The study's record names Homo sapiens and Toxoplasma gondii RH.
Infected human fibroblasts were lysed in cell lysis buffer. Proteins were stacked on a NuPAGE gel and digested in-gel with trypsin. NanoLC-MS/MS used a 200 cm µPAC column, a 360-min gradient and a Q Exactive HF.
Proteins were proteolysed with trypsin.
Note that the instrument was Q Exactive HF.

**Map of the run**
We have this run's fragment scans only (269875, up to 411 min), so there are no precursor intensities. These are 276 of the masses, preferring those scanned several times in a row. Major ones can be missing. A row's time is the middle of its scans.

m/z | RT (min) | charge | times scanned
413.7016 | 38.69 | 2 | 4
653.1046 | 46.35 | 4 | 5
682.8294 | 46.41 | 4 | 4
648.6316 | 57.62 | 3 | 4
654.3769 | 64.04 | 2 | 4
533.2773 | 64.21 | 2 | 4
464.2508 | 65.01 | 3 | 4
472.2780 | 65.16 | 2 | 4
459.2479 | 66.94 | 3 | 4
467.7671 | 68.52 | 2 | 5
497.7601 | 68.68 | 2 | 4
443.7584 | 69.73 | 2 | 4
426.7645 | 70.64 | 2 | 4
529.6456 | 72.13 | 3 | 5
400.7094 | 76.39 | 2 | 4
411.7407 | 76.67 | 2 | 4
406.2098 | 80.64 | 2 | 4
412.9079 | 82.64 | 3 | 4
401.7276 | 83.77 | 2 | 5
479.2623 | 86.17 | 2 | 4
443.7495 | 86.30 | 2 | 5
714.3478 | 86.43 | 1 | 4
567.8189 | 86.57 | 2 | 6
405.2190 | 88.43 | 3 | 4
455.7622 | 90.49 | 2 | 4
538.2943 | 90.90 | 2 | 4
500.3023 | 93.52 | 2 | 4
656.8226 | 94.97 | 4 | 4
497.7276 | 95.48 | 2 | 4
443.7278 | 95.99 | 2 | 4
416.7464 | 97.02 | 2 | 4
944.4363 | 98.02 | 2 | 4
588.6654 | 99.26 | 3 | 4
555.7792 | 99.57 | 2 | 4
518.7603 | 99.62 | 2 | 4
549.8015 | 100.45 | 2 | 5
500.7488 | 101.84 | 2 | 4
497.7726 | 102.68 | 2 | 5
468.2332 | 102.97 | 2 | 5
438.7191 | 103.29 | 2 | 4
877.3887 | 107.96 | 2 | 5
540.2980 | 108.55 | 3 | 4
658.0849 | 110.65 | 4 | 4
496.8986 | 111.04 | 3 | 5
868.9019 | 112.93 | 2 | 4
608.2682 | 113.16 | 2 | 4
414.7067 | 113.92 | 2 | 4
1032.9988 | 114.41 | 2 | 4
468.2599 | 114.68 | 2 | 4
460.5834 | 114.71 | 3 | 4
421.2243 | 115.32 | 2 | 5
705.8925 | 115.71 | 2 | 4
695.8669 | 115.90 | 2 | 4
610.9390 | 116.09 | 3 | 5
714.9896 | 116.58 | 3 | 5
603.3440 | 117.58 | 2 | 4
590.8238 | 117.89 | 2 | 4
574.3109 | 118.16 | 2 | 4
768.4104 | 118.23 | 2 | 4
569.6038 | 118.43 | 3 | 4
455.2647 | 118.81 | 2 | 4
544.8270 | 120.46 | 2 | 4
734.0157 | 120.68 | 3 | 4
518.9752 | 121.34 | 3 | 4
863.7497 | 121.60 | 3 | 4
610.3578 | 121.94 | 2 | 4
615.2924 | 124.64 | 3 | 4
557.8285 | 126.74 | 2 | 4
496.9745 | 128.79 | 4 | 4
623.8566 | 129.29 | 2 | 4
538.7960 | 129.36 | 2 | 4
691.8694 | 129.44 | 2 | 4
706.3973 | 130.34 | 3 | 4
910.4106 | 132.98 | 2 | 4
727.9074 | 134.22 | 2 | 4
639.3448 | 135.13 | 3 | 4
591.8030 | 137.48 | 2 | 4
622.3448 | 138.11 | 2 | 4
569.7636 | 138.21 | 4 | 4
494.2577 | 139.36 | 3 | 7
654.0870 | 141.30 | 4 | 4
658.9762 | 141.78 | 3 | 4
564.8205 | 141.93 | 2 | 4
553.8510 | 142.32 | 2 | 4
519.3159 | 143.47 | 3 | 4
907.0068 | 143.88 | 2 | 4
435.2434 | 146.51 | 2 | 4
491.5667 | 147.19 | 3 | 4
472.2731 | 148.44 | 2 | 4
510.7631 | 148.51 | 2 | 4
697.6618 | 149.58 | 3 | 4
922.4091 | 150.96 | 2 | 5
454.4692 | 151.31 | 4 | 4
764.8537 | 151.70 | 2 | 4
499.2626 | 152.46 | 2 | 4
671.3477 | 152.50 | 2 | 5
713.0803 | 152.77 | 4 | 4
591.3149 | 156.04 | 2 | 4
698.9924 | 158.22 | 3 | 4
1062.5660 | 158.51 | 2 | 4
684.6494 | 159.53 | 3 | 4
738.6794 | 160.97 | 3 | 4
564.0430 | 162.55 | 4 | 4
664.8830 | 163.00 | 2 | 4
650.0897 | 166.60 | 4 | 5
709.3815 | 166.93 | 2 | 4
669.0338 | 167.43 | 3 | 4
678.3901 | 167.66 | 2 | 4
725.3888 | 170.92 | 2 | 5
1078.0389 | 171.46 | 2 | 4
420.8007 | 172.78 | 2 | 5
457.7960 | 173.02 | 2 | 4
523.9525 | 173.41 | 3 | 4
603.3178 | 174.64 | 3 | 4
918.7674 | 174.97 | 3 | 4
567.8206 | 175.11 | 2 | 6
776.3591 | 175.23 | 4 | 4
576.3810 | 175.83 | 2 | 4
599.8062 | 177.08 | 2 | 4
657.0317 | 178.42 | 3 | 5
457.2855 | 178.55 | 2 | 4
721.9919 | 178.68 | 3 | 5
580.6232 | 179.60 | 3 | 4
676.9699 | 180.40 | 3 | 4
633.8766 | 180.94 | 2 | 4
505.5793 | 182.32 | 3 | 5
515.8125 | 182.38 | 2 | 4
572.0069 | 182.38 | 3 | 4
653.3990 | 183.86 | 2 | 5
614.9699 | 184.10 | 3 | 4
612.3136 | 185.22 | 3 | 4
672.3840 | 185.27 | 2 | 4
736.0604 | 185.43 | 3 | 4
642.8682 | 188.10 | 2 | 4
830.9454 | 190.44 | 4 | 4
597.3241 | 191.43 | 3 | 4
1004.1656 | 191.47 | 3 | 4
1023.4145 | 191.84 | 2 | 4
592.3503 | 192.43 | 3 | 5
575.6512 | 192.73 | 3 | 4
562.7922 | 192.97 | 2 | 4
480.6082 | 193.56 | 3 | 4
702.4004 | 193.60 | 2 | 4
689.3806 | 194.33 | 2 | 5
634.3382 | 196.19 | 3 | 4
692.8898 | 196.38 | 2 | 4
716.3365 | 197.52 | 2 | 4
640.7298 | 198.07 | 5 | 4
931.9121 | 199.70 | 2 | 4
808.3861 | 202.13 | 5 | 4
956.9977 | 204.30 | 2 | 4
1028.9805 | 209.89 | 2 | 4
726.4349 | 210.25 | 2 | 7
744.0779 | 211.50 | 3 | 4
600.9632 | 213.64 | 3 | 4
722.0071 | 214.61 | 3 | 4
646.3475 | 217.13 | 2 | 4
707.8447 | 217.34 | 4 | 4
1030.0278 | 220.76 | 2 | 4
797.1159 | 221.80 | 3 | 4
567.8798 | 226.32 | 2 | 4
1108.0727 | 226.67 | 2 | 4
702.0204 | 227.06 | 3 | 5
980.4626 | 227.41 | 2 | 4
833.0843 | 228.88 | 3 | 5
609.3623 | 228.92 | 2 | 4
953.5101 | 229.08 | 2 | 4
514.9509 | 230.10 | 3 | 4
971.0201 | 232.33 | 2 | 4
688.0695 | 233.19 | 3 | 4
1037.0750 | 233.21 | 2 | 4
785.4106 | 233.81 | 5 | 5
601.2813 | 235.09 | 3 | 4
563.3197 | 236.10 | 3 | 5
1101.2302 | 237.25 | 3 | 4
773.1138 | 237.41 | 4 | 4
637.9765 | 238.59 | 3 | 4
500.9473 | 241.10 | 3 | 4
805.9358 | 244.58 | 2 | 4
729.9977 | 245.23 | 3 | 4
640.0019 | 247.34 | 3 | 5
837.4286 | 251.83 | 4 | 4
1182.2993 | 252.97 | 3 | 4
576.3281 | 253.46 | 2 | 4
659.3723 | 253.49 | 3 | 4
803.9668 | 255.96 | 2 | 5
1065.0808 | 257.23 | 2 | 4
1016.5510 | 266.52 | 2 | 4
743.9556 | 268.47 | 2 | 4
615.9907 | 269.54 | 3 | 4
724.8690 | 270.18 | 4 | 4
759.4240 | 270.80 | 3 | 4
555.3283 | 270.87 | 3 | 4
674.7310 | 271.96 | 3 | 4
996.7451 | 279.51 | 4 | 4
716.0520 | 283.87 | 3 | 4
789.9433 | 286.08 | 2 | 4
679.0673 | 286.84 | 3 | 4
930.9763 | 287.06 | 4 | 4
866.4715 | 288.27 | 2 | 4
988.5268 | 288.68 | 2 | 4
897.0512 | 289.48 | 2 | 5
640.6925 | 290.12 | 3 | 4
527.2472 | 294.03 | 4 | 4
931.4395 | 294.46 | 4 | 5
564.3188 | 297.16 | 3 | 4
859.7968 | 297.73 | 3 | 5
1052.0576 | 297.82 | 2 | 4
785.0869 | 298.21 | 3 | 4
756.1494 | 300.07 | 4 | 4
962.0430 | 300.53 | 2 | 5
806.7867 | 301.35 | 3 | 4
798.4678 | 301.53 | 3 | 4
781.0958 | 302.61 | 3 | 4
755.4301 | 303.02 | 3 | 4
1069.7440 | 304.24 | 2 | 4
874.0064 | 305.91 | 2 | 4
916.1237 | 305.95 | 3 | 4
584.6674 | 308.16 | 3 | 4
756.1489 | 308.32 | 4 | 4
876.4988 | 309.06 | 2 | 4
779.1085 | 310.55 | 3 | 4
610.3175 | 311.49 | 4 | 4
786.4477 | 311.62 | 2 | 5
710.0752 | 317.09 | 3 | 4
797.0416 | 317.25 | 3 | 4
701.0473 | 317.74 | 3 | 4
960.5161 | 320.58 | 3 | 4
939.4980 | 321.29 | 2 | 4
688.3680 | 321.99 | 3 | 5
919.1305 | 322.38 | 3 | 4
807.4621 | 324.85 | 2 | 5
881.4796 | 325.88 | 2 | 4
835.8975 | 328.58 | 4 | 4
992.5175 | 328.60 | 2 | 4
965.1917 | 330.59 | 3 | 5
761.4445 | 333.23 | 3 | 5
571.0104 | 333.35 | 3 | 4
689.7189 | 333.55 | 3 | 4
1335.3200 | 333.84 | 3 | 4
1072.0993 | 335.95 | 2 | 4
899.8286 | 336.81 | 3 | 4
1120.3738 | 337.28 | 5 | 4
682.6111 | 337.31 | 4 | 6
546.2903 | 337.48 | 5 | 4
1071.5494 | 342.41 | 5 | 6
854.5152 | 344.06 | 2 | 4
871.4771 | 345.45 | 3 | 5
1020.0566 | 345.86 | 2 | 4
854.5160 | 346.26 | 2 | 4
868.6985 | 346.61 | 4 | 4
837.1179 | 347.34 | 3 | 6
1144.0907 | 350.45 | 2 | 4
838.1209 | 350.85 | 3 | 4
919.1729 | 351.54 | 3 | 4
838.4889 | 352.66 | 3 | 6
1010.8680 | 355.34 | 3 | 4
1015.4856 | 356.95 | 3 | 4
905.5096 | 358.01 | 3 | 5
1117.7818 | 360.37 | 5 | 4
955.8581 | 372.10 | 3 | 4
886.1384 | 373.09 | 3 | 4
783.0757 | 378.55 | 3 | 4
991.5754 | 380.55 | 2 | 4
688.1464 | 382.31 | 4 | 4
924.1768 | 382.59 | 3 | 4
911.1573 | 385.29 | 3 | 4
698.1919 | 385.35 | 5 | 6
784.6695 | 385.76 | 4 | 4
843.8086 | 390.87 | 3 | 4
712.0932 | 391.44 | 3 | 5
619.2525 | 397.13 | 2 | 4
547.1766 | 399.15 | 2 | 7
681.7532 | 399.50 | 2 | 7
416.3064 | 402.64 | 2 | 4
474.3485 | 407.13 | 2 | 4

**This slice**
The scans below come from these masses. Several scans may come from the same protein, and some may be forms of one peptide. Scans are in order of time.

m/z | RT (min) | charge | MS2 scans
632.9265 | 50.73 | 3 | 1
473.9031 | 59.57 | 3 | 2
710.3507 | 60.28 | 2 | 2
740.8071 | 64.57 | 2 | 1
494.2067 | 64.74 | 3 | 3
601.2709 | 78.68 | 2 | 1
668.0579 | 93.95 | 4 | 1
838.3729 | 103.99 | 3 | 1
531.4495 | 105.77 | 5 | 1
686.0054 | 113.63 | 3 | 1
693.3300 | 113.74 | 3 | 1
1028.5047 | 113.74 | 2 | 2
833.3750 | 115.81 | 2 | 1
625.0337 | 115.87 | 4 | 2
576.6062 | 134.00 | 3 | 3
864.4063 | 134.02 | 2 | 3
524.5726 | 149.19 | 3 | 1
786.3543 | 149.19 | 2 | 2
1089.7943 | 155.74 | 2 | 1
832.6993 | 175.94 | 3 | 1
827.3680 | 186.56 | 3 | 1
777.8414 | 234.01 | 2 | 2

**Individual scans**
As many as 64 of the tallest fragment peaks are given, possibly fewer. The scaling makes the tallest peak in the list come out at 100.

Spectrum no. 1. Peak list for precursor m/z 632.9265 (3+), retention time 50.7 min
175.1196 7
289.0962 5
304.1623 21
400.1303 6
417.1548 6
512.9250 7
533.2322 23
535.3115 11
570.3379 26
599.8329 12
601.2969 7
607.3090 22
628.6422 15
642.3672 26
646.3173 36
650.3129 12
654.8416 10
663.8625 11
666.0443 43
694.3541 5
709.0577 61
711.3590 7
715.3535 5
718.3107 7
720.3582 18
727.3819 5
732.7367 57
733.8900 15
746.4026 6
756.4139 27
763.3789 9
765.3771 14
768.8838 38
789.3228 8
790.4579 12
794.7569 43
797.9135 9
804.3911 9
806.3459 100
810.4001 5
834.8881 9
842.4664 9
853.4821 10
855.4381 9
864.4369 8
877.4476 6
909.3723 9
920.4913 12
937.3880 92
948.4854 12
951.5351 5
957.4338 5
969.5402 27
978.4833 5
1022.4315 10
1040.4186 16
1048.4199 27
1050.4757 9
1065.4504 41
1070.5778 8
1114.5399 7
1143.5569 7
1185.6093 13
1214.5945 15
Rank 1: ANSAAEC(+57.02)QQMC(+57.02)LNDER - probable
Source protein: Microneme protein MIC17A (TGVEG_200250, V4Z8E3, Toxoplasma gondii)
Peak labels:
- y1, 175.1196
- y2, 304.1623
- C(+57.02)QQ internal, 417.1548
- y4, 533.2322
- y5, 646.3173
- y6-NH3, 789.3228
- y6, 806.3459
- y7, 937.3880
- y8-NH3, 1048.4199
- y8, 1065.4504

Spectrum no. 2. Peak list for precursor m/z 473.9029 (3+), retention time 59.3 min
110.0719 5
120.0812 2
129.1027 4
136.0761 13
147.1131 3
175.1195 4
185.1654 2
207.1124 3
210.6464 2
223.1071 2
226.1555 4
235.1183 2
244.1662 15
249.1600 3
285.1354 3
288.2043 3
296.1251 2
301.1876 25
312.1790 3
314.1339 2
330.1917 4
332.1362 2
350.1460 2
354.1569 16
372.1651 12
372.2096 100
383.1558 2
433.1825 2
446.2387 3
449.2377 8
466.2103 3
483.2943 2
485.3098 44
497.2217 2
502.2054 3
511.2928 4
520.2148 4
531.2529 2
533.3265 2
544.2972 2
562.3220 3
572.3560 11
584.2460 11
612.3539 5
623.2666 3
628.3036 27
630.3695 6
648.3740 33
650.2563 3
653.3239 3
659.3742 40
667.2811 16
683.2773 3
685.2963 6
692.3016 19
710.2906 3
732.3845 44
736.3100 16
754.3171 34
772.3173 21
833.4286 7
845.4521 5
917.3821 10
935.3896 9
Rank 1: SFHPDTSYIAGPK - secure
Source protein: Microneme protein MIC17A (TGVEG_200250, V4Z8E3, Toxoplasma gondii)
Peak labels:
- imm. H, 110.0719
- imm. F, 120.0812
- y1-H2O, 129.1027
- imm. Y, 136.0761
- y1, 147.1131
- a2, 207.1124
- y2-H2O, 226.1555
- HP internal, 235.1183
- y2, 244.1662
- FH internal, 285.1354
- PDT-H2O internal, 296.1251
- y3, 301.1876
- PDT internal, 314.1339
- HPD internal, 350.1460
- b3-H2O, 354.1569
- b3, 372.1651
- y5, 485.3098
- b5, 584.2460
- y6, 648.3740
- b6-H2O, 667.2811
- b6, 685.2963
- b7-H2O, 754.3171
- b8-H2O, 917.3821
- b8, 935.3896

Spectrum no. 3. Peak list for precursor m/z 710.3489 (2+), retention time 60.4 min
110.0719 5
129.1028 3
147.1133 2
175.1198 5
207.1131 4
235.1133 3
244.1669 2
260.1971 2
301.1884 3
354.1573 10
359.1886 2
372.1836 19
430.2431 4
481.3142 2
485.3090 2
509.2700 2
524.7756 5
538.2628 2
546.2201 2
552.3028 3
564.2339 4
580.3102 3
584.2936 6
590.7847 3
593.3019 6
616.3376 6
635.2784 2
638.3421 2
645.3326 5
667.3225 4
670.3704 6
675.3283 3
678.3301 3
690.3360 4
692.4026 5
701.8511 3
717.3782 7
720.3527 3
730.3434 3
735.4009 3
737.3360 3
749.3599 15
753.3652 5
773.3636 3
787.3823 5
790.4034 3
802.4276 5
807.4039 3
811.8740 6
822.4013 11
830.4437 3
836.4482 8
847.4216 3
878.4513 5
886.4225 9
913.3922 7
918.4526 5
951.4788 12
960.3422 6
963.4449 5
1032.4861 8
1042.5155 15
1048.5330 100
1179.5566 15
The same neutral mass as scan 2, at another charge. Recurring here: that scan's y1, y2, y3 and y5.
Rank 1: SFHPDTSYIAGPK - secure
Source protein: Microneme protein MIC17A (TGVEG_200250, V4Z8E3, Toxoplasma gondii)
Peak labels:
- imm. H, 110.0719
- y1-H2O, 129.1028
- y1, 147.1133
- a2, 207.1131
- y2, 244.1669
- y3, 301.1884
- b3-H2O, 354.1573
- y5, 485.3090
- y10++, 524.7756
- PDTSY internal, 564.2339
- y11-H2O++, 584.2936
- y11++, 593.3019
- y7, 735.4009
- y8, 836.4482
- y9, 951.4788
- y10, 1048.5330

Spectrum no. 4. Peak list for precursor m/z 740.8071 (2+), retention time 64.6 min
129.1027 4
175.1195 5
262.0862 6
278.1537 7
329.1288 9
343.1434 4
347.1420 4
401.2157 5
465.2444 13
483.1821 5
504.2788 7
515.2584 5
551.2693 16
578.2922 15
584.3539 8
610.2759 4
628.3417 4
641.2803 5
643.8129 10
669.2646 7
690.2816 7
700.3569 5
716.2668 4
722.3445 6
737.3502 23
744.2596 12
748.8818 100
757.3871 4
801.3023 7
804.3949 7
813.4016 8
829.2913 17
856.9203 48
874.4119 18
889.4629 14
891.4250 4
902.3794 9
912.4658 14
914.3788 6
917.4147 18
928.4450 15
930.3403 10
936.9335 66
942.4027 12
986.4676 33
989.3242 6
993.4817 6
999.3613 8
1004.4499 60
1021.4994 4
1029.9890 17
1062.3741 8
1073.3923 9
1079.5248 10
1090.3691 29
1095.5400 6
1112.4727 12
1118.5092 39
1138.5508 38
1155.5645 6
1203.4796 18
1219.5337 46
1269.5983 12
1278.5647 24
Rank 1: TC(+57.02)TDEHWC(+57.02)IMK - secure
Source protein: Microneme protein MIC17A (TGVEG_200250, V4Z8E3, Toxoplasma gondii)
Peak labels:
- y1-H2O, 129.1027
- b2, 262.0862
- y2, 278.1537
- TDEH internal, 483.1821
- y4, 551.2693
- y9++, 610.2759
- y10++, 690.2816
- a6, 716.2668
- y5, 737.3502
- b6, 744.2596
- y6, 874.4119
- b7, 930.3403
- a8, 1062.3741
- b8, 1090.3691
- b9, 1203.4796
- y9, 1219.5337

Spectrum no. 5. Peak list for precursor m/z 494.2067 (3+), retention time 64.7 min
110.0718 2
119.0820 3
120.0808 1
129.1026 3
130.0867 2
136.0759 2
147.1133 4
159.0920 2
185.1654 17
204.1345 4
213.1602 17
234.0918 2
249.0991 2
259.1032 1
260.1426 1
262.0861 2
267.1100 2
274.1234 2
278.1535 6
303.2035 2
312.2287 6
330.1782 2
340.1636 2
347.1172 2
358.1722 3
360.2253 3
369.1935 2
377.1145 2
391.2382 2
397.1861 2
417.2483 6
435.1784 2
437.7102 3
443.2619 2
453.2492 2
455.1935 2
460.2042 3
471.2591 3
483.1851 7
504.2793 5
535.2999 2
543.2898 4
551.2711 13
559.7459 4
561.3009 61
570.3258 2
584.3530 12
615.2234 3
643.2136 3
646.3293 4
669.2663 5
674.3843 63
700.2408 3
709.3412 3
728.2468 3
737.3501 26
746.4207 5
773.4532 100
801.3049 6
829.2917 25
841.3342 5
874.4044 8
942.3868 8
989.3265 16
Same neutral mass as scan 4, in a different charge state and at about the same time. Shared peaks include scan 4's b2, y2, y4, y5 and y6.
Rank 1: TC(+57.02)TDEHWC(+57.02)IMK - probable
Source protein: Microneme protein MIC17A (TGVEG_200250, V4Z8E3, Toxoplasma gondii)
Peak labels:
- imm. H, 110.0718
- y1-H2O, 129.1026
- y1-NH3, 130.0867
- y1, 147.1133
- imm. W, 159.0920
- a2, 234.0918
- y2-H2O, 260.1426
- b2, 262.0861
- y2, 278.1535
- y3, 391.2382
- y6++, 437.7102
- y4, 551.2711
- y8++, 559.7459
- y5, 737.3501
- y6, 874.4044
Probably co-isolated: LVVLGSGGVGK (2+), giving y2 204.1345, b2 213.1602, y3 303.2035, b3 312.2287, y4 360.2253, y5 417.2483, y6 504.2793, y7 561.3009, y8 674.3843, y9 773.4532

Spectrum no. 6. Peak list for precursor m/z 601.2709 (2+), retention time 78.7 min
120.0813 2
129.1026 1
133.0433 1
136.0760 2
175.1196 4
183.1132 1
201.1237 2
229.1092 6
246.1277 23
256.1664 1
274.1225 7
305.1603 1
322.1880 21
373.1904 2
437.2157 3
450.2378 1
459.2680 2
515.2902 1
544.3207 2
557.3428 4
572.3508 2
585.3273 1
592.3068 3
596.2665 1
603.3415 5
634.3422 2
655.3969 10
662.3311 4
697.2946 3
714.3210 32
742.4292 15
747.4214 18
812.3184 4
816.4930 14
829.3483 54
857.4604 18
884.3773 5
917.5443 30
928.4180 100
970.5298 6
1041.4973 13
Rank 1: C(+57.02)LVDNYDFR - secure
Source protein: Microneme protein MIC17A (TGVEG_200250, V4Z8E3, Toxoplasma gondii)
Peak labels:
- imm. F, 120.0813
- a1, 133.0433
- imm. Y, 136.0760
- y1, 175.1196
- a2, 246.1277
- b2, 274.1225
- y2-NH3, 305.1603
- y2, 322.1880
- b3, 373.1904
- y3, 437.2157
- y5-NH3, 697.2946
- y5, 714.3210
- y6-NH3, 812.3184
- y6, 829.3483
- y7, 928.4180
- y8, 1041.4973

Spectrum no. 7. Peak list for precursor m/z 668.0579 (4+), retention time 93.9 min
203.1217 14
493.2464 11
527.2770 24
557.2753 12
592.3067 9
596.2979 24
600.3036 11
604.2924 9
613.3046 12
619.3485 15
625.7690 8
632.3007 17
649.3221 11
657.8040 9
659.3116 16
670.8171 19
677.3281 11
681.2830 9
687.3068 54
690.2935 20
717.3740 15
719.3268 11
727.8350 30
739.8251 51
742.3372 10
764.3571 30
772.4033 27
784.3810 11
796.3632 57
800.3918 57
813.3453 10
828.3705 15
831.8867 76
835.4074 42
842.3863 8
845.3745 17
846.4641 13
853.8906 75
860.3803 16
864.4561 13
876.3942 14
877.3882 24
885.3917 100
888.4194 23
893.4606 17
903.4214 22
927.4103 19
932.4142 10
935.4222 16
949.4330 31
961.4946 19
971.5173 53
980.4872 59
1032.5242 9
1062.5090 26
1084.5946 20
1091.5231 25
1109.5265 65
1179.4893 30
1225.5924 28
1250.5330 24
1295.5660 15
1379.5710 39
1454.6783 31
Rank 1: RC(+57.02)PLC(+57.02)LVDNYDFRGETNM(+15.99)HQK - probable
Source protein: Microneme protein MIC17A (TGVEG_200250, V4Z8E3, Toxoplasma gondii)
Peak labels:
- b4, 527.2770
- y10-CH4SO++, 600.3036
- y10++, 632.3007
- a5, 659.3116
- b5, 687.3068
- a6, 772.4033
- y13-CH4SO++, 796.3632
- b6, 800.3918
- y13++, 828.3705
- y7-H2O, 885.3917
- y15-CH4SO++, 903.4214
- y15++, 935.4222
Probably co-isolated: ILESGPFVSC(+57.02)VK (2+), giving y4 493.2464, y8 893.4606, y9 980.4872, y10 1109.5265

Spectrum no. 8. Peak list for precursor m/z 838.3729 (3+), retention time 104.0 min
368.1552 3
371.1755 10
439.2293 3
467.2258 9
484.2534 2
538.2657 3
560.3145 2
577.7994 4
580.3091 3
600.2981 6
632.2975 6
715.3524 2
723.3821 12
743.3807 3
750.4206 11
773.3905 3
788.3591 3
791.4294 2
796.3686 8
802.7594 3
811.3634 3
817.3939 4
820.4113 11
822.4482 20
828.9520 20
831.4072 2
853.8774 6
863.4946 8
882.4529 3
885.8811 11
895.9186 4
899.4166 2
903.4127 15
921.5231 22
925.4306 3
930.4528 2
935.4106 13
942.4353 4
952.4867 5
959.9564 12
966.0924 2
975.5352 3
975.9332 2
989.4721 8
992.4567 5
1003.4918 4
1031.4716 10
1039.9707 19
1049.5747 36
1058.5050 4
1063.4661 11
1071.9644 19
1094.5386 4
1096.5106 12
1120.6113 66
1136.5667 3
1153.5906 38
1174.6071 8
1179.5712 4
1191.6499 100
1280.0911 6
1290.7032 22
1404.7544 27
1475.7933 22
Against scan 7, this peptide measures about 156.11 Da lighter. Recurring here: scan 7's y10++ and y15++. Shifted by that mass: scan 7's b4 to 371.1755 (b3 here).
Rank 1: C(+57.02)PLC(+57.02)LVDNYDFRGETNM(+15.99)HQK - probable
Source protein: Microneme protein MIC17A (TGVEG_200250, V4Z8E3, Toxoplasma gondii)
Peak labels:
- b3, 371.1755
- y10-CH4SO++, 600.2981
- y10++, 632.2975
- y14-CH4SO++, 853.8774
- y14++, 885.8811
- y7, 903.4127
- y15++, 935.4106
- y17-CH4SO++, 1039.9707
- y17-NH3++, 1063.4661
- y17++, 1071.9644
Probably co-isolated: QAANVAAQVVYANSLR (2+), giving b5 484.2534, y5 560.3145, y6 723.3821, y7 822.4482, y9 1049.5747, y10 1120.6113, y11 1191.6499, y13 1404.7544, y14 1475.7933

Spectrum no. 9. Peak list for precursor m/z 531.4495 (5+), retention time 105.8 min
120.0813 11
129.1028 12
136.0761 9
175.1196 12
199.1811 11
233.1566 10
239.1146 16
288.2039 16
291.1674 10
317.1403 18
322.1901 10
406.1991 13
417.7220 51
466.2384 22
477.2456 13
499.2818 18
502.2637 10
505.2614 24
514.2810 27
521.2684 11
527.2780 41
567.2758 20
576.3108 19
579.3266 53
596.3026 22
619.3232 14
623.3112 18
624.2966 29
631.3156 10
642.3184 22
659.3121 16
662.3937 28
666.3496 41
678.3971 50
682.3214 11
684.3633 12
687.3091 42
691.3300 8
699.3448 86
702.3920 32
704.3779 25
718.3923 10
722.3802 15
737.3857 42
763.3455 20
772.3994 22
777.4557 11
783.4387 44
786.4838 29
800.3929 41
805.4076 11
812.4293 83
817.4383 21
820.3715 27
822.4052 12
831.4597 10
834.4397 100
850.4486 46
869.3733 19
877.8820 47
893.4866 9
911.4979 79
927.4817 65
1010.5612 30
Against scan 7, this peptide measures about 15.99 Da lighter. Shared peaks include that scan's b4, b5 and b6. Shifted by that mass, divided by the ion's charge: that scan's y13++ to 820.3715.
Rank 1: RC(+57.02)PLC(+57.02)LVDNYDFRGETNMHQK - probable
Source protein: Microneme protein MIC17A (TGVEG_200250, V4Z8E3, Toxoplasma gondii)
Peak labels:
- imm. F, 120.0813
- y1-H2O, 129.1028
- imm. Y, 136.0761
- b2, 317.1403
- a4, 499.2818
- b4, 527.2780
- a5, 659.3121
- b5, 687.3091
- y12++, 763.3455
- a6, 772.3994
- b6, 800.3929
- y13++, 820.3715
- y14-NH3++, 869.3733
- y14++, 877.8820

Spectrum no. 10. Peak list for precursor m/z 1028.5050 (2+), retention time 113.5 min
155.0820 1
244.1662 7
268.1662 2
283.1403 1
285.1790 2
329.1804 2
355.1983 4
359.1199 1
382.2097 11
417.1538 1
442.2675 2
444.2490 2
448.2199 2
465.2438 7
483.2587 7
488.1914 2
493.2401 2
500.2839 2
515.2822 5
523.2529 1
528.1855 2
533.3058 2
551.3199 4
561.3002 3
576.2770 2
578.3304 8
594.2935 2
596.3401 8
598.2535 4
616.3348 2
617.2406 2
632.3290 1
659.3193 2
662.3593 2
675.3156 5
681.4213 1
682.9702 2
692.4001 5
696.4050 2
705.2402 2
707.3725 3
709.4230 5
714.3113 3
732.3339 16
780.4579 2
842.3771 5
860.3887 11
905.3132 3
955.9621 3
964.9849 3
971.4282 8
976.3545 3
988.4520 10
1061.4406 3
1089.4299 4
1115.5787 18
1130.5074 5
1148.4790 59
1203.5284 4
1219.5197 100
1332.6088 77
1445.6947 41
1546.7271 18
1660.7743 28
Rank 1: GAPGLNTLLAC(+57.02)QQGC(+57.02)AAEPK - secure
Source protein: Microneme protein MIC17A (TGVEG_200250, V4Z8E3, Toxoplasma gondii)
Peak labels:
- PG internal, 155.0820
- y2, 244.1662
- PGL internal, 268.1662
- b4, 283.1403
- LNT internal, 329.1804
- y3-H2O, 355.1983
- PGLN internal, 382.2097
- C(+57.02)QQ internal, 417.1538
- LNTL internal, 442.2675
- y4, 444.2490
- PGLNT internal, 483.2587
- AC(+57.02)QQ internal, 488.1914
- b6-NH3, 493.2401
- y5, 515.2822
- b7-NH3, 594.2935
- PGLNTL internal, 596.3401
- y6, 675.3156
- b8-NH3, 707.3725
- y7-H2O, 714.3113
- y7, 732.3339
- y8-H2O, 842.3771
- y8, 860.3887
- y18-NH3++, 955.9621
- y9-NH3, 971.4282
- y9, 988.4520
- y10, 1148.4790
- y11, 1219.5197
- y12, 1332.6088
- y13, 1445.6947
- y14, 1546.7271
- y15, 1660.7743

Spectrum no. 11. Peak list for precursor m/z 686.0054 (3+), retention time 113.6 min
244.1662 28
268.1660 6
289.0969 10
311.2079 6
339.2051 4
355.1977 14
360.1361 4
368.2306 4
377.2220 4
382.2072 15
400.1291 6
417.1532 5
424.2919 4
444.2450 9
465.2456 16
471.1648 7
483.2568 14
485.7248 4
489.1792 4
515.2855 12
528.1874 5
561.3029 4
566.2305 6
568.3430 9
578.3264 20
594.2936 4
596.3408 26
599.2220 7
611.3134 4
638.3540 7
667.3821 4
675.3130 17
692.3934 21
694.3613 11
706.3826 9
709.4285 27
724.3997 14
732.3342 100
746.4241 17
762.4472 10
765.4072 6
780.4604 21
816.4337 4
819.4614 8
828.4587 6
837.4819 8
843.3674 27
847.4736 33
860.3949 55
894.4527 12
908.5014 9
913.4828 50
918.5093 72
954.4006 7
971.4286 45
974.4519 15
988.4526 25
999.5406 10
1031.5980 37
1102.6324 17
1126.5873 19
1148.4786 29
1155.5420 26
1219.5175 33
Same neutral mass as scan 10, at another charge and at about the same time. Recurring here: scan 10's y4, y5, y6, y7, y8, y9, y10 and y11.
Rank 1: GAPGLNTLLAC(+57.02)QQGC(+57.02)AAEPK - secure
Source protein: Microneme protein MIC17A (TGVEG_200250, V4Z8E3, Toxoplasma gondii)
Peak labels:
- y2, 244.1662
- PGL internal, 268.1660
- C(+57.02)Q internal, 289.0969
- APGL internal, 339.2051
- y3-H2O, 355.1977
- AC(+57.02)Q internal, 360.1361
- PGLN internal, 382.2072
- C(+57.02)QQ internal, 417.1532
- y4, 444.2450
- PGLNT internal, 483.2568
- y9-H2O++, 485.7248
- y5, 515.2855
- y10-NH3++, 566.2305
- b7-NH3, 594.2936
- PGLNTL internal, 596.3408
- b7, 611.3134
- y6, 675.3130
- b8-H2O, 706.3826
- b8, 724.3997
- y7, 732.3342
- b9, 837.4819
- y8-NH3, 843.3674
- y8, 860.3949
- y9-NH3, 971.4286
- y9, 988.4526
- y10, 1148.4786
- y11, 1219.5175

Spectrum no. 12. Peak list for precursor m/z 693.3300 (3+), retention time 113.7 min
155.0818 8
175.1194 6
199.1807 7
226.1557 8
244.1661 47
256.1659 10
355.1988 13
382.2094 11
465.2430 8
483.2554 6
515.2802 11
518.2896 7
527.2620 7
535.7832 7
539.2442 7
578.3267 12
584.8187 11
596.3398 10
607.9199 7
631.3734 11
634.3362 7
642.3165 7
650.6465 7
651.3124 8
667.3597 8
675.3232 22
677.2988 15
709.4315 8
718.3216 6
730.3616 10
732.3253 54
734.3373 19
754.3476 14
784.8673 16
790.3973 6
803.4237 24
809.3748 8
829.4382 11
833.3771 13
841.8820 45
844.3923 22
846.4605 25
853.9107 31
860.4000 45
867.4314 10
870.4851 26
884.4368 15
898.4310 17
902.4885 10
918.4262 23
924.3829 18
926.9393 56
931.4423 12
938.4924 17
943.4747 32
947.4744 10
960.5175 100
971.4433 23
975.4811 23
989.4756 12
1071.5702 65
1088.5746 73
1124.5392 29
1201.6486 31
Rank 1: none found

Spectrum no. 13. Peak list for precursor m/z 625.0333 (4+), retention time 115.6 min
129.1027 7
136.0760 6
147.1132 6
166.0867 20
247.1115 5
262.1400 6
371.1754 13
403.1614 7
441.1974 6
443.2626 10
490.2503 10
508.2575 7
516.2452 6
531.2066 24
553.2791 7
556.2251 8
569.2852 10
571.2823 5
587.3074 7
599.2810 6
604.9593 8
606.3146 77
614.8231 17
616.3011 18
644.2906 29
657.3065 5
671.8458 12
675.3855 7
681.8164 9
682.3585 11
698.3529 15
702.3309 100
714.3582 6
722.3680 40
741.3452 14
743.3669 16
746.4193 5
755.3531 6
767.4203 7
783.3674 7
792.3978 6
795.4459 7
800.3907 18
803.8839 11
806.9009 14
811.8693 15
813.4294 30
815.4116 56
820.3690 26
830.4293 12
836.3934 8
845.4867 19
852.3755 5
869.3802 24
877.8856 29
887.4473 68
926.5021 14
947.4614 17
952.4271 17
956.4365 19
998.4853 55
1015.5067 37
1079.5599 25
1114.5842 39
Relative to scan 9, this peptide measures about 156.11 Da lighter. The peaks in common include that scan's y13++ and y14++. Moved by the same mass: scan 9's b4 to 371.1754 (b3 here), b5 to 531.2066 (b4 here), b6 to 644.2906 (b5 here).
Rank 1: C(+57.02)PLC(+57.02)LVDNYDFRGETNMHQK - probable
Source protein: Microneme protein MIC17A (TGVEG_200250, V4Z8E3, Toxoplasma gondii)
Peak labels:
- y1-H2O, 129.1027
- imm. Y, 136.0760
- y1, 147.1132
- b3, 371.1754
- b4, 531.2066
- b5, 644.2906
- y11++, 681.8164
- b6, 743.3669
- y13++, 820.3690
- y14++, 877.8856
Probably co-isolated: VM(+15.99)WTDLVQGKPDVEDK (3+), giving b2 247.1115, y2 262.1400, y4 490.2503, y6 702.3309, y7 830.4293, y8 887.4473, y9 1015.5067

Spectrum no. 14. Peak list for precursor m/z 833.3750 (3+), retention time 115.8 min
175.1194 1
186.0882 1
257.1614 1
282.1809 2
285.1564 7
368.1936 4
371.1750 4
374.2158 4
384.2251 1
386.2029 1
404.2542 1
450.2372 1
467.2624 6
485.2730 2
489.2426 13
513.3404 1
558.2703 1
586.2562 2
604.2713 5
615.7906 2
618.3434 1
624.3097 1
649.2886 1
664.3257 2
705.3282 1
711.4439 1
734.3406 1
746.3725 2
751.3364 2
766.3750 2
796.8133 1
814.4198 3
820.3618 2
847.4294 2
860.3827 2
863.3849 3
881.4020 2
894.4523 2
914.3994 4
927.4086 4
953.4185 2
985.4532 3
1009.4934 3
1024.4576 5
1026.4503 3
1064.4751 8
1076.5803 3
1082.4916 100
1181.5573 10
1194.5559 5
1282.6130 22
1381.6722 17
Rank 1: C(+57.02)PLC(+57.02)LVDNYDFRGETNMHQK as its M+1 isotope - uncertain
Source protein: Microneme protein MIC17A (TGVEG_200250, V4Z8E3, Toxoplasma gondii), if the peptide is right
Peak labels:
- y2-H2O, 257.1614
- b3, 371.1750
- y10-NH3++, 615.7906
- y10++, 624.3097
- y13++, 820.3618
- y15++, 927.4086

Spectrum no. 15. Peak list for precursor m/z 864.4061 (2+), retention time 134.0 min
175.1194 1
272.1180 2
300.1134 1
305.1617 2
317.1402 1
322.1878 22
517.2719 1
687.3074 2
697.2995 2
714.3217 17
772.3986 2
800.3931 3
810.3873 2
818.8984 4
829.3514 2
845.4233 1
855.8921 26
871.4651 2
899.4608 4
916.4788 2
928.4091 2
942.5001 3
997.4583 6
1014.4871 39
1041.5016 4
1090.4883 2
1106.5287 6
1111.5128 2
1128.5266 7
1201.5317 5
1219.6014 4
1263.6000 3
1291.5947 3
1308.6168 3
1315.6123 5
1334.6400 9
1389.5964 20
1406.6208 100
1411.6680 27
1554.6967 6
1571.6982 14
Compared with scan 6, the neutral mass is about 526.27 Da heavier. The peaks in common include that scan's y1, y2, y5, y6, y7 and y8. Moved by the same mass: scan 6's b2 to 800.3931 (b6 here), b3 to 899.4608 (b7 here).
Rank 1: RC(+57.02)PLC(+57.02)LVDNYDFR - secure
Source protein: Microneme protein MIC17A (TGVEG_200250, V4Z8E3, Toxoplasma gondii)
Peak labels:
- y1, 175.1194
- b2-NH3, 300.1134
- y2-NH3, 305.1617
- b2, 317.1402
- y2, 322.1878
- b5, 687.3074
- y5-NH3, 697.2995
- y5, 714.3217
- a6, 772.3986
- b6, 800.3931
- y6, 829.3514
- parent-NH3++, 855.8921
- a7, 871.4651
- b7, 899.4608
- y7, 928.4091
- b8-NH3, 997.4583
- b8, 1014.4871
- y8, 1041.5016
- b9-NH3, 1111.5128
- b9, 1128.5266
- y9, 1201.5317
- a10, 1263.6000
- b10, 1291.5947
- b11-NH3, 1389.5964
- b11, 1406.6208
- y11, 1411.6680
- y12, 1571.6982

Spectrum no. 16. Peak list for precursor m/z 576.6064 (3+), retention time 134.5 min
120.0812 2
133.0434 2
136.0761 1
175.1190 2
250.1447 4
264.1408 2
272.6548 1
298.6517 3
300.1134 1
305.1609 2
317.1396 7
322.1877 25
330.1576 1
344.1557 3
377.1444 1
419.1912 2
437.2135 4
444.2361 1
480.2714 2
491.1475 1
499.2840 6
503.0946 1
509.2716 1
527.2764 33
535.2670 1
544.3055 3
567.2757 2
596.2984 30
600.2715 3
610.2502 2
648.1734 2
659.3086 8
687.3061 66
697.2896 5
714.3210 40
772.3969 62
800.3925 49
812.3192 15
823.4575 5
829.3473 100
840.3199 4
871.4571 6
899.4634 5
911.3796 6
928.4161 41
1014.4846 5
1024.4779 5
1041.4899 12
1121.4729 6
The same neutral mass as scan 15, in a different charge state and at about the same time. The peaks in common include that scan's b7, b8, y1, y2, y5, y6, y7 and y8.
Rank 1: RC(+57.02)PLC(+57.02)LVDNYDFR - secure
Source protein: Microneme protein MIC17A (TGVEG_200250, V4Z8E3, Toxoplasma gondii)
Peak labels:
- imm. F, 120.0812
- imm. C(cam), 133.0434
- imm. Y, 136.0761
- y1, 175.1190
- b4++, 264.1408
- b2-NH3, 300.1134
- y2-NH3, 305.1609
- b2, 317.1396
- y2, 322.1877
- b5++, 344.1557
- y3, 437.2135
- a4, 499.2840
- b4, 527.2764
- y4, 600.2715
- a5, 659.3086
- b5, 687.3061
- y5-NH3, 697.2896
- y5, 714.3210
- a6, 772.3969
- b6, 800.3925
- y6-NH3, 812.3192
- y6, 829.3473
- b7, 899.4634
- y7-NH3, 911.3796
- y7, 928.4161
- b8, 1014.4846
- y8-NH3, 1024.4779
- y8, 1041.4899

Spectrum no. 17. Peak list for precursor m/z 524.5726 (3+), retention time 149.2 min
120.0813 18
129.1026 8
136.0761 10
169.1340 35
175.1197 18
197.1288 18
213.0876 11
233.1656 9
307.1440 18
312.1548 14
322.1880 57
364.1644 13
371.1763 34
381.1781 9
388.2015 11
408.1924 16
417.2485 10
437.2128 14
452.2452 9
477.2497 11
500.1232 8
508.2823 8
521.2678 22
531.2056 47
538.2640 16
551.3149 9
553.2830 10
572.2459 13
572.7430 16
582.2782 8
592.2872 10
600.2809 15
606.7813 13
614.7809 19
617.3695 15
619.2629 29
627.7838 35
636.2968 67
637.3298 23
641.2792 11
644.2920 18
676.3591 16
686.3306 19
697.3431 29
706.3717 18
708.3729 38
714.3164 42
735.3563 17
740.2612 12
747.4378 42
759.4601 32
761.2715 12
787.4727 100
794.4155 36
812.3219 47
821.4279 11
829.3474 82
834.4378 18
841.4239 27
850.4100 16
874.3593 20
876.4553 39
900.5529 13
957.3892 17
Compared with scan 16, the neutral mass is about 156.10 Da lighter. Recurring here: that scan's y1, y2, y3, y4, y5 and y6. Shifted by that mass: scan 16's b4 to 371.1763 (b3 here), b5 to 531.2056 (b4 here), b6 to 644.2920 (b5 here).
Rank 1: C(+57.02)PLC(+57.02)LVDNYDFR - secure
Source protein: Microneme protein MIC17A (TGVEG_200250, V4Z8E3, Toxoplasma gondii)
Peak labels:
- imm. F, 120.0813
- imm. Y, 136.0761
- y1, 175.1197
- y2, 322.1880
- b3, 371.1763
- y3, 437.2128
- b4, 531.2056
- y4, 600.2809
- b5, 644.2920
- y11-H2O++, 697.3431
- y5, 714.3164
- y6-NH3, 812.3219
- y6, 829.3474

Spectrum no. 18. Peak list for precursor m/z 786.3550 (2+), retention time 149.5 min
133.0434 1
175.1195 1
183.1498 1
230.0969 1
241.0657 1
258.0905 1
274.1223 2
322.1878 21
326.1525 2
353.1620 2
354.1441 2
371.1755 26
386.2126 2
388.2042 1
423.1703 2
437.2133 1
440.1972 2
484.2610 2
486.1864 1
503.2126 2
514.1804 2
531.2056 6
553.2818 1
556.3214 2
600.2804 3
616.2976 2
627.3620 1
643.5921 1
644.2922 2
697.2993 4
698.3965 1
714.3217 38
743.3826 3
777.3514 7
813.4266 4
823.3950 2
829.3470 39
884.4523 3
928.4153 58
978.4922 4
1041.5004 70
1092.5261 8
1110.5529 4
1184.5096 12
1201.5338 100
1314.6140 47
The same neutral mass as scan 17, at another charge and at about the same time. Recurring here: scan 17's b4, b5, y1, y2, y3, y4, y5 and y6.
Rank 1: C(+57.02)PLC(+57.02)LVDNYDFR - secure
Source protein: Microneme protein MIC17A (TGVEG_200250, V4Z8E3, Toxoplasma gondii)
Peak labels:
- a1, 133.0434
- y1, 175.1195
- a2, 230.0969
- b2, 258.0905
- LC(+57.02) internal, 274.1223
- y2, 322.1878
- b3-H2O, 353.1620
- b3, 371.1755
- y3, 437.2133
- PLC(+57.02)L internal, 484.2610
- a4, 503.2126
- b4, 531.2056
- y4, 600.2804
- a5, 616.2976
- b5, 644.2922
- y5-NH3, 697.2993
- y5, 714.3217
- parent-H2O++, 777.3514
- y6, 829.3470
- y7, 928.4153
- y8, 1041.5004
- y9-NH3, 1184.5096
- y9, 1201.5338
- y10, 1314.6140

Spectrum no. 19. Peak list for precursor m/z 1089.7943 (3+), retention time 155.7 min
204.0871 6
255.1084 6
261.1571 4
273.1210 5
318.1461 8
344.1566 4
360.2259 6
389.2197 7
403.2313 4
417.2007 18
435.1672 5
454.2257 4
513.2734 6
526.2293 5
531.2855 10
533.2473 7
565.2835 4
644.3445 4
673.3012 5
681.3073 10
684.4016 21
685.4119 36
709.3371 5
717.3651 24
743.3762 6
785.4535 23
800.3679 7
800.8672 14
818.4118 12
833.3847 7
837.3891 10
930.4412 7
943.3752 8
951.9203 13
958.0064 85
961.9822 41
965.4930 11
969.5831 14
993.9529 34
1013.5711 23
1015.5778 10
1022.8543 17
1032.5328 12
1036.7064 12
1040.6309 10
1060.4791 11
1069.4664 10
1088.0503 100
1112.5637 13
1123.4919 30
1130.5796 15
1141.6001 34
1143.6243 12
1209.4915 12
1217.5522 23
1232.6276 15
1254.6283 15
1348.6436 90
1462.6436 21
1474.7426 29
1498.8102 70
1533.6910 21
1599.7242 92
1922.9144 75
Rank 1: ANSAAEC(+57.02)QQMC(+57.02)LNDERC(+57.02)DFFTWQQAGK as its M+2 isotope - favoured; or ANSAAEC(+57.02)QQMC(+57.02)LN(+0.98)DERC(+57.02)DFFTWQQAGK as its M+1 isotope - outside chance
Source protein: Microneme protein MIC17A (TGVEG_200250, V4Z8E3, Toxoplasma gondii)
Peak labels for the leading candidate:
- b3-H2O, 255.1084
- b3, 273.1210
- b4, 344.1566
- y4, 403.2313
- b6-H2O, 526.2293
- y5, 531.2855
- y6, 717.3651
- y7, 818.4118
- b9-NH3, 943.3752
- y8, 965.4930
- y9, 1112.5637

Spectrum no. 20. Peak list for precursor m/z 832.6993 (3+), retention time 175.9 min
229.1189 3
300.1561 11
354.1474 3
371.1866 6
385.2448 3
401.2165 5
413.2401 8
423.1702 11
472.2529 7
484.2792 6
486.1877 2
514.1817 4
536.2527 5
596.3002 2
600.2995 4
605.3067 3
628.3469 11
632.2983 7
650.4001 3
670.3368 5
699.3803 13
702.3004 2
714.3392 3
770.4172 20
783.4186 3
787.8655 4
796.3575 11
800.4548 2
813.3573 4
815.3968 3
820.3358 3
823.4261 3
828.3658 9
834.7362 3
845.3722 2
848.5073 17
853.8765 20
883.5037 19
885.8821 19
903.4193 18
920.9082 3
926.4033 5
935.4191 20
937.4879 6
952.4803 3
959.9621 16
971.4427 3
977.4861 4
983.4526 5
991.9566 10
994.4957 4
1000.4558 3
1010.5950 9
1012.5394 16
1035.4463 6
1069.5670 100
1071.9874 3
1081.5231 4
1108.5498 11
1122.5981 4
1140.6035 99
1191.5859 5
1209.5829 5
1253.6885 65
Rank 1: C(+39.99)PLC(+57.02)LVDNYDFRGETNM(+15.99)HQK - uncertain
Source protein: Microneme protein MIC17A (TGVEG_200250, V4Z8E3, Toxoplasma gondii), if the peptide is right
Peak labels:
- b3, 354.1474
- a4, 486.1877
- b4, 514.1817
- y10-CH4SO++, 600.2995
- y10++, 632.2983
- y13++, 828.3658
- y14-CH4SO++, 853.8765
- y14++, 885.8821
- y15-CH4SO++, 903.4193
- y15-H2O++, 926.4033
- y15++, 935.4191
- y16-CH4SO++, 959.9621
- y16-NH3++, 983.4526
- y16++, 991.9566
- y17++, 1071.9874

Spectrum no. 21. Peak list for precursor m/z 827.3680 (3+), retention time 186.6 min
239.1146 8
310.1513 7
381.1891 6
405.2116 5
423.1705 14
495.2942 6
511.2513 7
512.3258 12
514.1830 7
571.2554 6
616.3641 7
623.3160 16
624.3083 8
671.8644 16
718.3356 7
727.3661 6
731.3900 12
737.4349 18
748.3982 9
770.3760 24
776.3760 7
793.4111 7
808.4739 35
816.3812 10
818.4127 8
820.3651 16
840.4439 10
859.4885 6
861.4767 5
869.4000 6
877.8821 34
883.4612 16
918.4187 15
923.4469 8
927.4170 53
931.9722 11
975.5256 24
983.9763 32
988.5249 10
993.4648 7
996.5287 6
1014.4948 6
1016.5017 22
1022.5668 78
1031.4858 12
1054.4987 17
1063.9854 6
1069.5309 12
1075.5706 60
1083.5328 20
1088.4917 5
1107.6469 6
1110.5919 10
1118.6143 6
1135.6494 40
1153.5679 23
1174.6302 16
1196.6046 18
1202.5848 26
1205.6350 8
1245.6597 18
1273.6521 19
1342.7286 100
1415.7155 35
Rank 1: C(+39.99)PLC(+57.02)LVDNYDFRGETNMHQK - uncertain
Source protein: Microneme protein MIC17A (TGVEG_200250, V4Z8E3, Toxoplasma gondii), if the peptide is right
Peak labels:
- b4, 514.1830
- y10++, 624.3083
- y13++, 820.3651
- y7-H2O, 869.4000
- y14++, 877.8821
- y15-H2O++, 918.4187
- y15++, 927.4170
- y16++, 983.9763
- y17++, 1063.9854

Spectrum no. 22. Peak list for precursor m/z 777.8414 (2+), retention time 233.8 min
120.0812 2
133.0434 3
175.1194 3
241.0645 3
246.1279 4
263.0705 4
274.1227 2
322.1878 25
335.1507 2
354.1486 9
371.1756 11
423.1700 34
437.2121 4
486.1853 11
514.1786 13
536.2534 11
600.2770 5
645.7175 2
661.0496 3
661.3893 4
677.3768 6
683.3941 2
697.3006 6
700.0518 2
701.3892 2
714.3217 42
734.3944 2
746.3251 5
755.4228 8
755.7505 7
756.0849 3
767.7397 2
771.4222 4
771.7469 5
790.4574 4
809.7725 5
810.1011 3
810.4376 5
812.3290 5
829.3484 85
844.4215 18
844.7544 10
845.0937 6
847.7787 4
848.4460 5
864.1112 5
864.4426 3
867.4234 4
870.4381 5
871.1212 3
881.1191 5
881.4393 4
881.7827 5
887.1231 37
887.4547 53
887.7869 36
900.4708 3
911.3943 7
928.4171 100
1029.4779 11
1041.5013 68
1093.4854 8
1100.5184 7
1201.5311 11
Compared with scan 18, this peptide measures about 17.03 Da lighter. Recurring here: scan 18's y2, y3, y4, y5, y6, y7, y8 and y9. Moved by the same mass: that scan's b2 to 241.0645, b3 to 354.1486, b4 to 514.1786.
Rank 1: C(+39.99)PLC(+57.02)LVDNYDFR - favoured
Source protein: Microneme protein MIC17A (TGVEG_200250, V4Z8E3, Toxoplasma gondii), if the peptide is right
Peak labels:
- imm. F, 120.0812
- imm. C(cam), 133.0434
- y1, 175.1194
- b2, 241.0645
- LC(+57.02)-CO internal, 246.1279
- LC(+57.02) internal, 274.1227
- y2, 322.1878
- b3, 354.1486
- PLC(+57.02) internal, 371.1756
- y3, 437.2121
- a4, 486.1853
- b4, 514.1786
- y4, 600.2770
- y5-NH3, 697.3006
- y5, 714.3217
- y6-NH3, 812.3290
- y6, 829.3484
- y7-NH3, 911.3943
- y7, 928.4171
- y8, 1041.5013
- y9, 1201.5311

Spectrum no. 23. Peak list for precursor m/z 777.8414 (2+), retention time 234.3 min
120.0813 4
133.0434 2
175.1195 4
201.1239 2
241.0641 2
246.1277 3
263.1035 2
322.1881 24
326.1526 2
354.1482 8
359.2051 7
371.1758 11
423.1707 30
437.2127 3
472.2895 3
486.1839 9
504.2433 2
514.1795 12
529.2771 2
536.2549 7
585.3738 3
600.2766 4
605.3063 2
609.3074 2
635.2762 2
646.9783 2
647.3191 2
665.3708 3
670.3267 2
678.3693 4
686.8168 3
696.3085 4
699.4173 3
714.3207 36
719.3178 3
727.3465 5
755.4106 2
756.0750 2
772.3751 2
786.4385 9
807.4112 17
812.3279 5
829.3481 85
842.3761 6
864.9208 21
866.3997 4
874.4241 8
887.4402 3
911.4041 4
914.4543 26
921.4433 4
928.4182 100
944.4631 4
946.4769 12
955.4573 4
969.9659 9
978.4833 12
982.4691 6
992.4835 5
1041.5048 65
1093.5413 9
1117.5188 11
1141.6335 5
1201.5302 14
Relative to scan 18, the neutral mass is about 17.03 Da lighter. Shared peaks include scan 18's y2, y3, y4, y5, y6, y7, y8 and y9. Moved by the same mass: that scan's b2 to 241.0641, b3 to 354.1482, b4 to 514.1795.
Rank 1: C(+39.99)PLC(+57.02)LVDNYDFR - favoured
Source protein: Microneme protein MIC17A (TGVEG_200250, V4Z8E3, Toxoplasma gondii), if the peptide is right
Peak labels:
- imm. F, 120.0813
- imm. C(cam), 133.0434
- y1, 175.1195
- b2, 241.0641
- DF internal, 263.1035
- y2, 322.1881
- a3, 326.1526
- b3, 354.1482
- PLC(+57.02) internal, 371.1758
- y3, 437.2127
- a4, 486.1839
- b4, 514.1795
- y4, 600.2766
- y5-H2O, 696.3085
- y5, 714.3207
- y6-NH3, 812.3279
- y6, 829.3481
- y7, 928.4182
- y8, 1041.5048
- y9, 1201.5302

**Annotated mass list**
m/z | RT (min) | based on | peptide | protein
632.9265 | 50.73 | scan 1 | ANSAAEC(+57.02)QQMC(+57.02)LNDER | Microneme protein MIC17A (V4Z8E3)
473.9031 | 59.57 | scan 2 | SFHPDTSYIAGPK | Microneme protein MIC17A (V4Z8E3)
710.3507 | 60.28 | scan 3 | SFHPDTSYIAGPK | Microneme protein MIC17A (V4Z8E3)
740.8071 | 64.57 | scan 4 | TC(+57.02)TDEHWC(+57.02)IMK | Microneme protein MIC17A (V4Z8E3)
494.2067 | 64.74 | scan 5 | TC(+57.02)TDEHWC(+57.02)IMK | Microneme protein MIC17A (V4Z8E3)
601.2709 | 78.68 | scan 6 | C(+57.02)LVDNYDFR | Microneme protein MIC17A (V4Z8E3)
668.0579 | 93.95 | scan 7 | RC(+57.02)PLC(+57.02)LVDNYDFRGETNM(+15.99)HQK | Microneme protein MIC17A (V4Z8E3)
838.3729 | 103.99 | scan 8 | C(+57.02)PLC(+57.02)LVDNYDFRGETNM(+15.99)HQK | Microneme protein MIC17A (V4Z8E3)
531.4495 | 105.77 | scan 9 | RC(+57.02)PLC(+57.02)LVDNYDFRGETNMHQK | Microneme protein MIC17A (V4Z8E3)
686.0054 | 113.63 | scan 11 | GAPGLNTLLAC(+57.02)QQGC(+57.02)AAEPK | Microneme protein MIC17A (V4Z8E3)
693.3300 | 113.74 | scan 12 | unassigned | -
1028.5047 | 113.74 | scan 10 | GAPGLNTLLAC(+57.02)QQGC(+57.02)AAEPK | Microneme protein MIC17A (V4Z8E3)
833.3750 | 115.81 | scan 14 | C(+57.02)PLC(+57.02)LVDNYDFRGETNMHQK as its M+1 isotope (uncertain) | Microneme protein MIC17A (V4Z8E3), if the peptide is right
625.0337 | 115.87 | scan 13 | C(+57.02)PLC(+57.02)LVDNYDFRGETNMHQK | Microneme protein MIC17A (V4Z8E3)
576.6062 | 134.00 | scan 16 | RC(+57.02)PLC(+57.02)LVDNYDFR | Microneme protein MIC17A (V4Z8E3)
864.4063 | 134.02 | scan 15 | RC(+57.02)PLC(+57.02)LVDNYDFR | Microneme protein MIC17A (V4Z8E3)
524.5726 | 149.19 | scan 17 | C(+57.02)PLC(+57.02)LVDNYDFR | Microneme protein MIC17A (V4Z8E3)
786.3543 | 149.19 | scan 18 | C(+57.02)PLC(+57.02)LVDNYDFR | Microneme protein MIC17A (V4Z8E3)
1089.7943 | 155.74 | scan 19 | ANSAAEC(+57.02)QQMC(+57.02)LNDERC(+57.02)DFFTWQQAGK as its M+2 isotope (uncertain) | Microneme protein MIC17A (V4Z8E3)
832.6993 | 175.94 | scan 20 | C(+39.99)PLC(+57.02)LVDNYDFRGETNM(+15.99)HQK (only a guess) | Microneme protein MIC17A (V4Z8E3), if the peptide is right
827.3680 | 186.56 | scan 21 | C(+39.99)PLC(+57.02)LVDNYDFRGETNMHQK (only a guess) | Microneme protein MIC17A (V4Z8E3), if the peptide is right
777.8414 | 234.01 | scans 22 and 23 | C(+39.99)PLC(+57.02)LVDNYDFR (uncertain) | Microneme protein MIC17A (V4Z8E3), if the peptide is right

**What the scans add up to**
- Scans 1, 2, 3, 4, 5, 6, 7, 8, 9, 10, 11, 13, 15, 16, 17, 18 and 19: 10 peptides of Microneme protein MIC17A (TGVEG_200250, V4Z8E3, Toxoplasma gondii). These scans cover residues 123-163, 187-210 and 224-250 of its 351 residues. Scans 14, 20, 21, 22 and 23 may belong here too.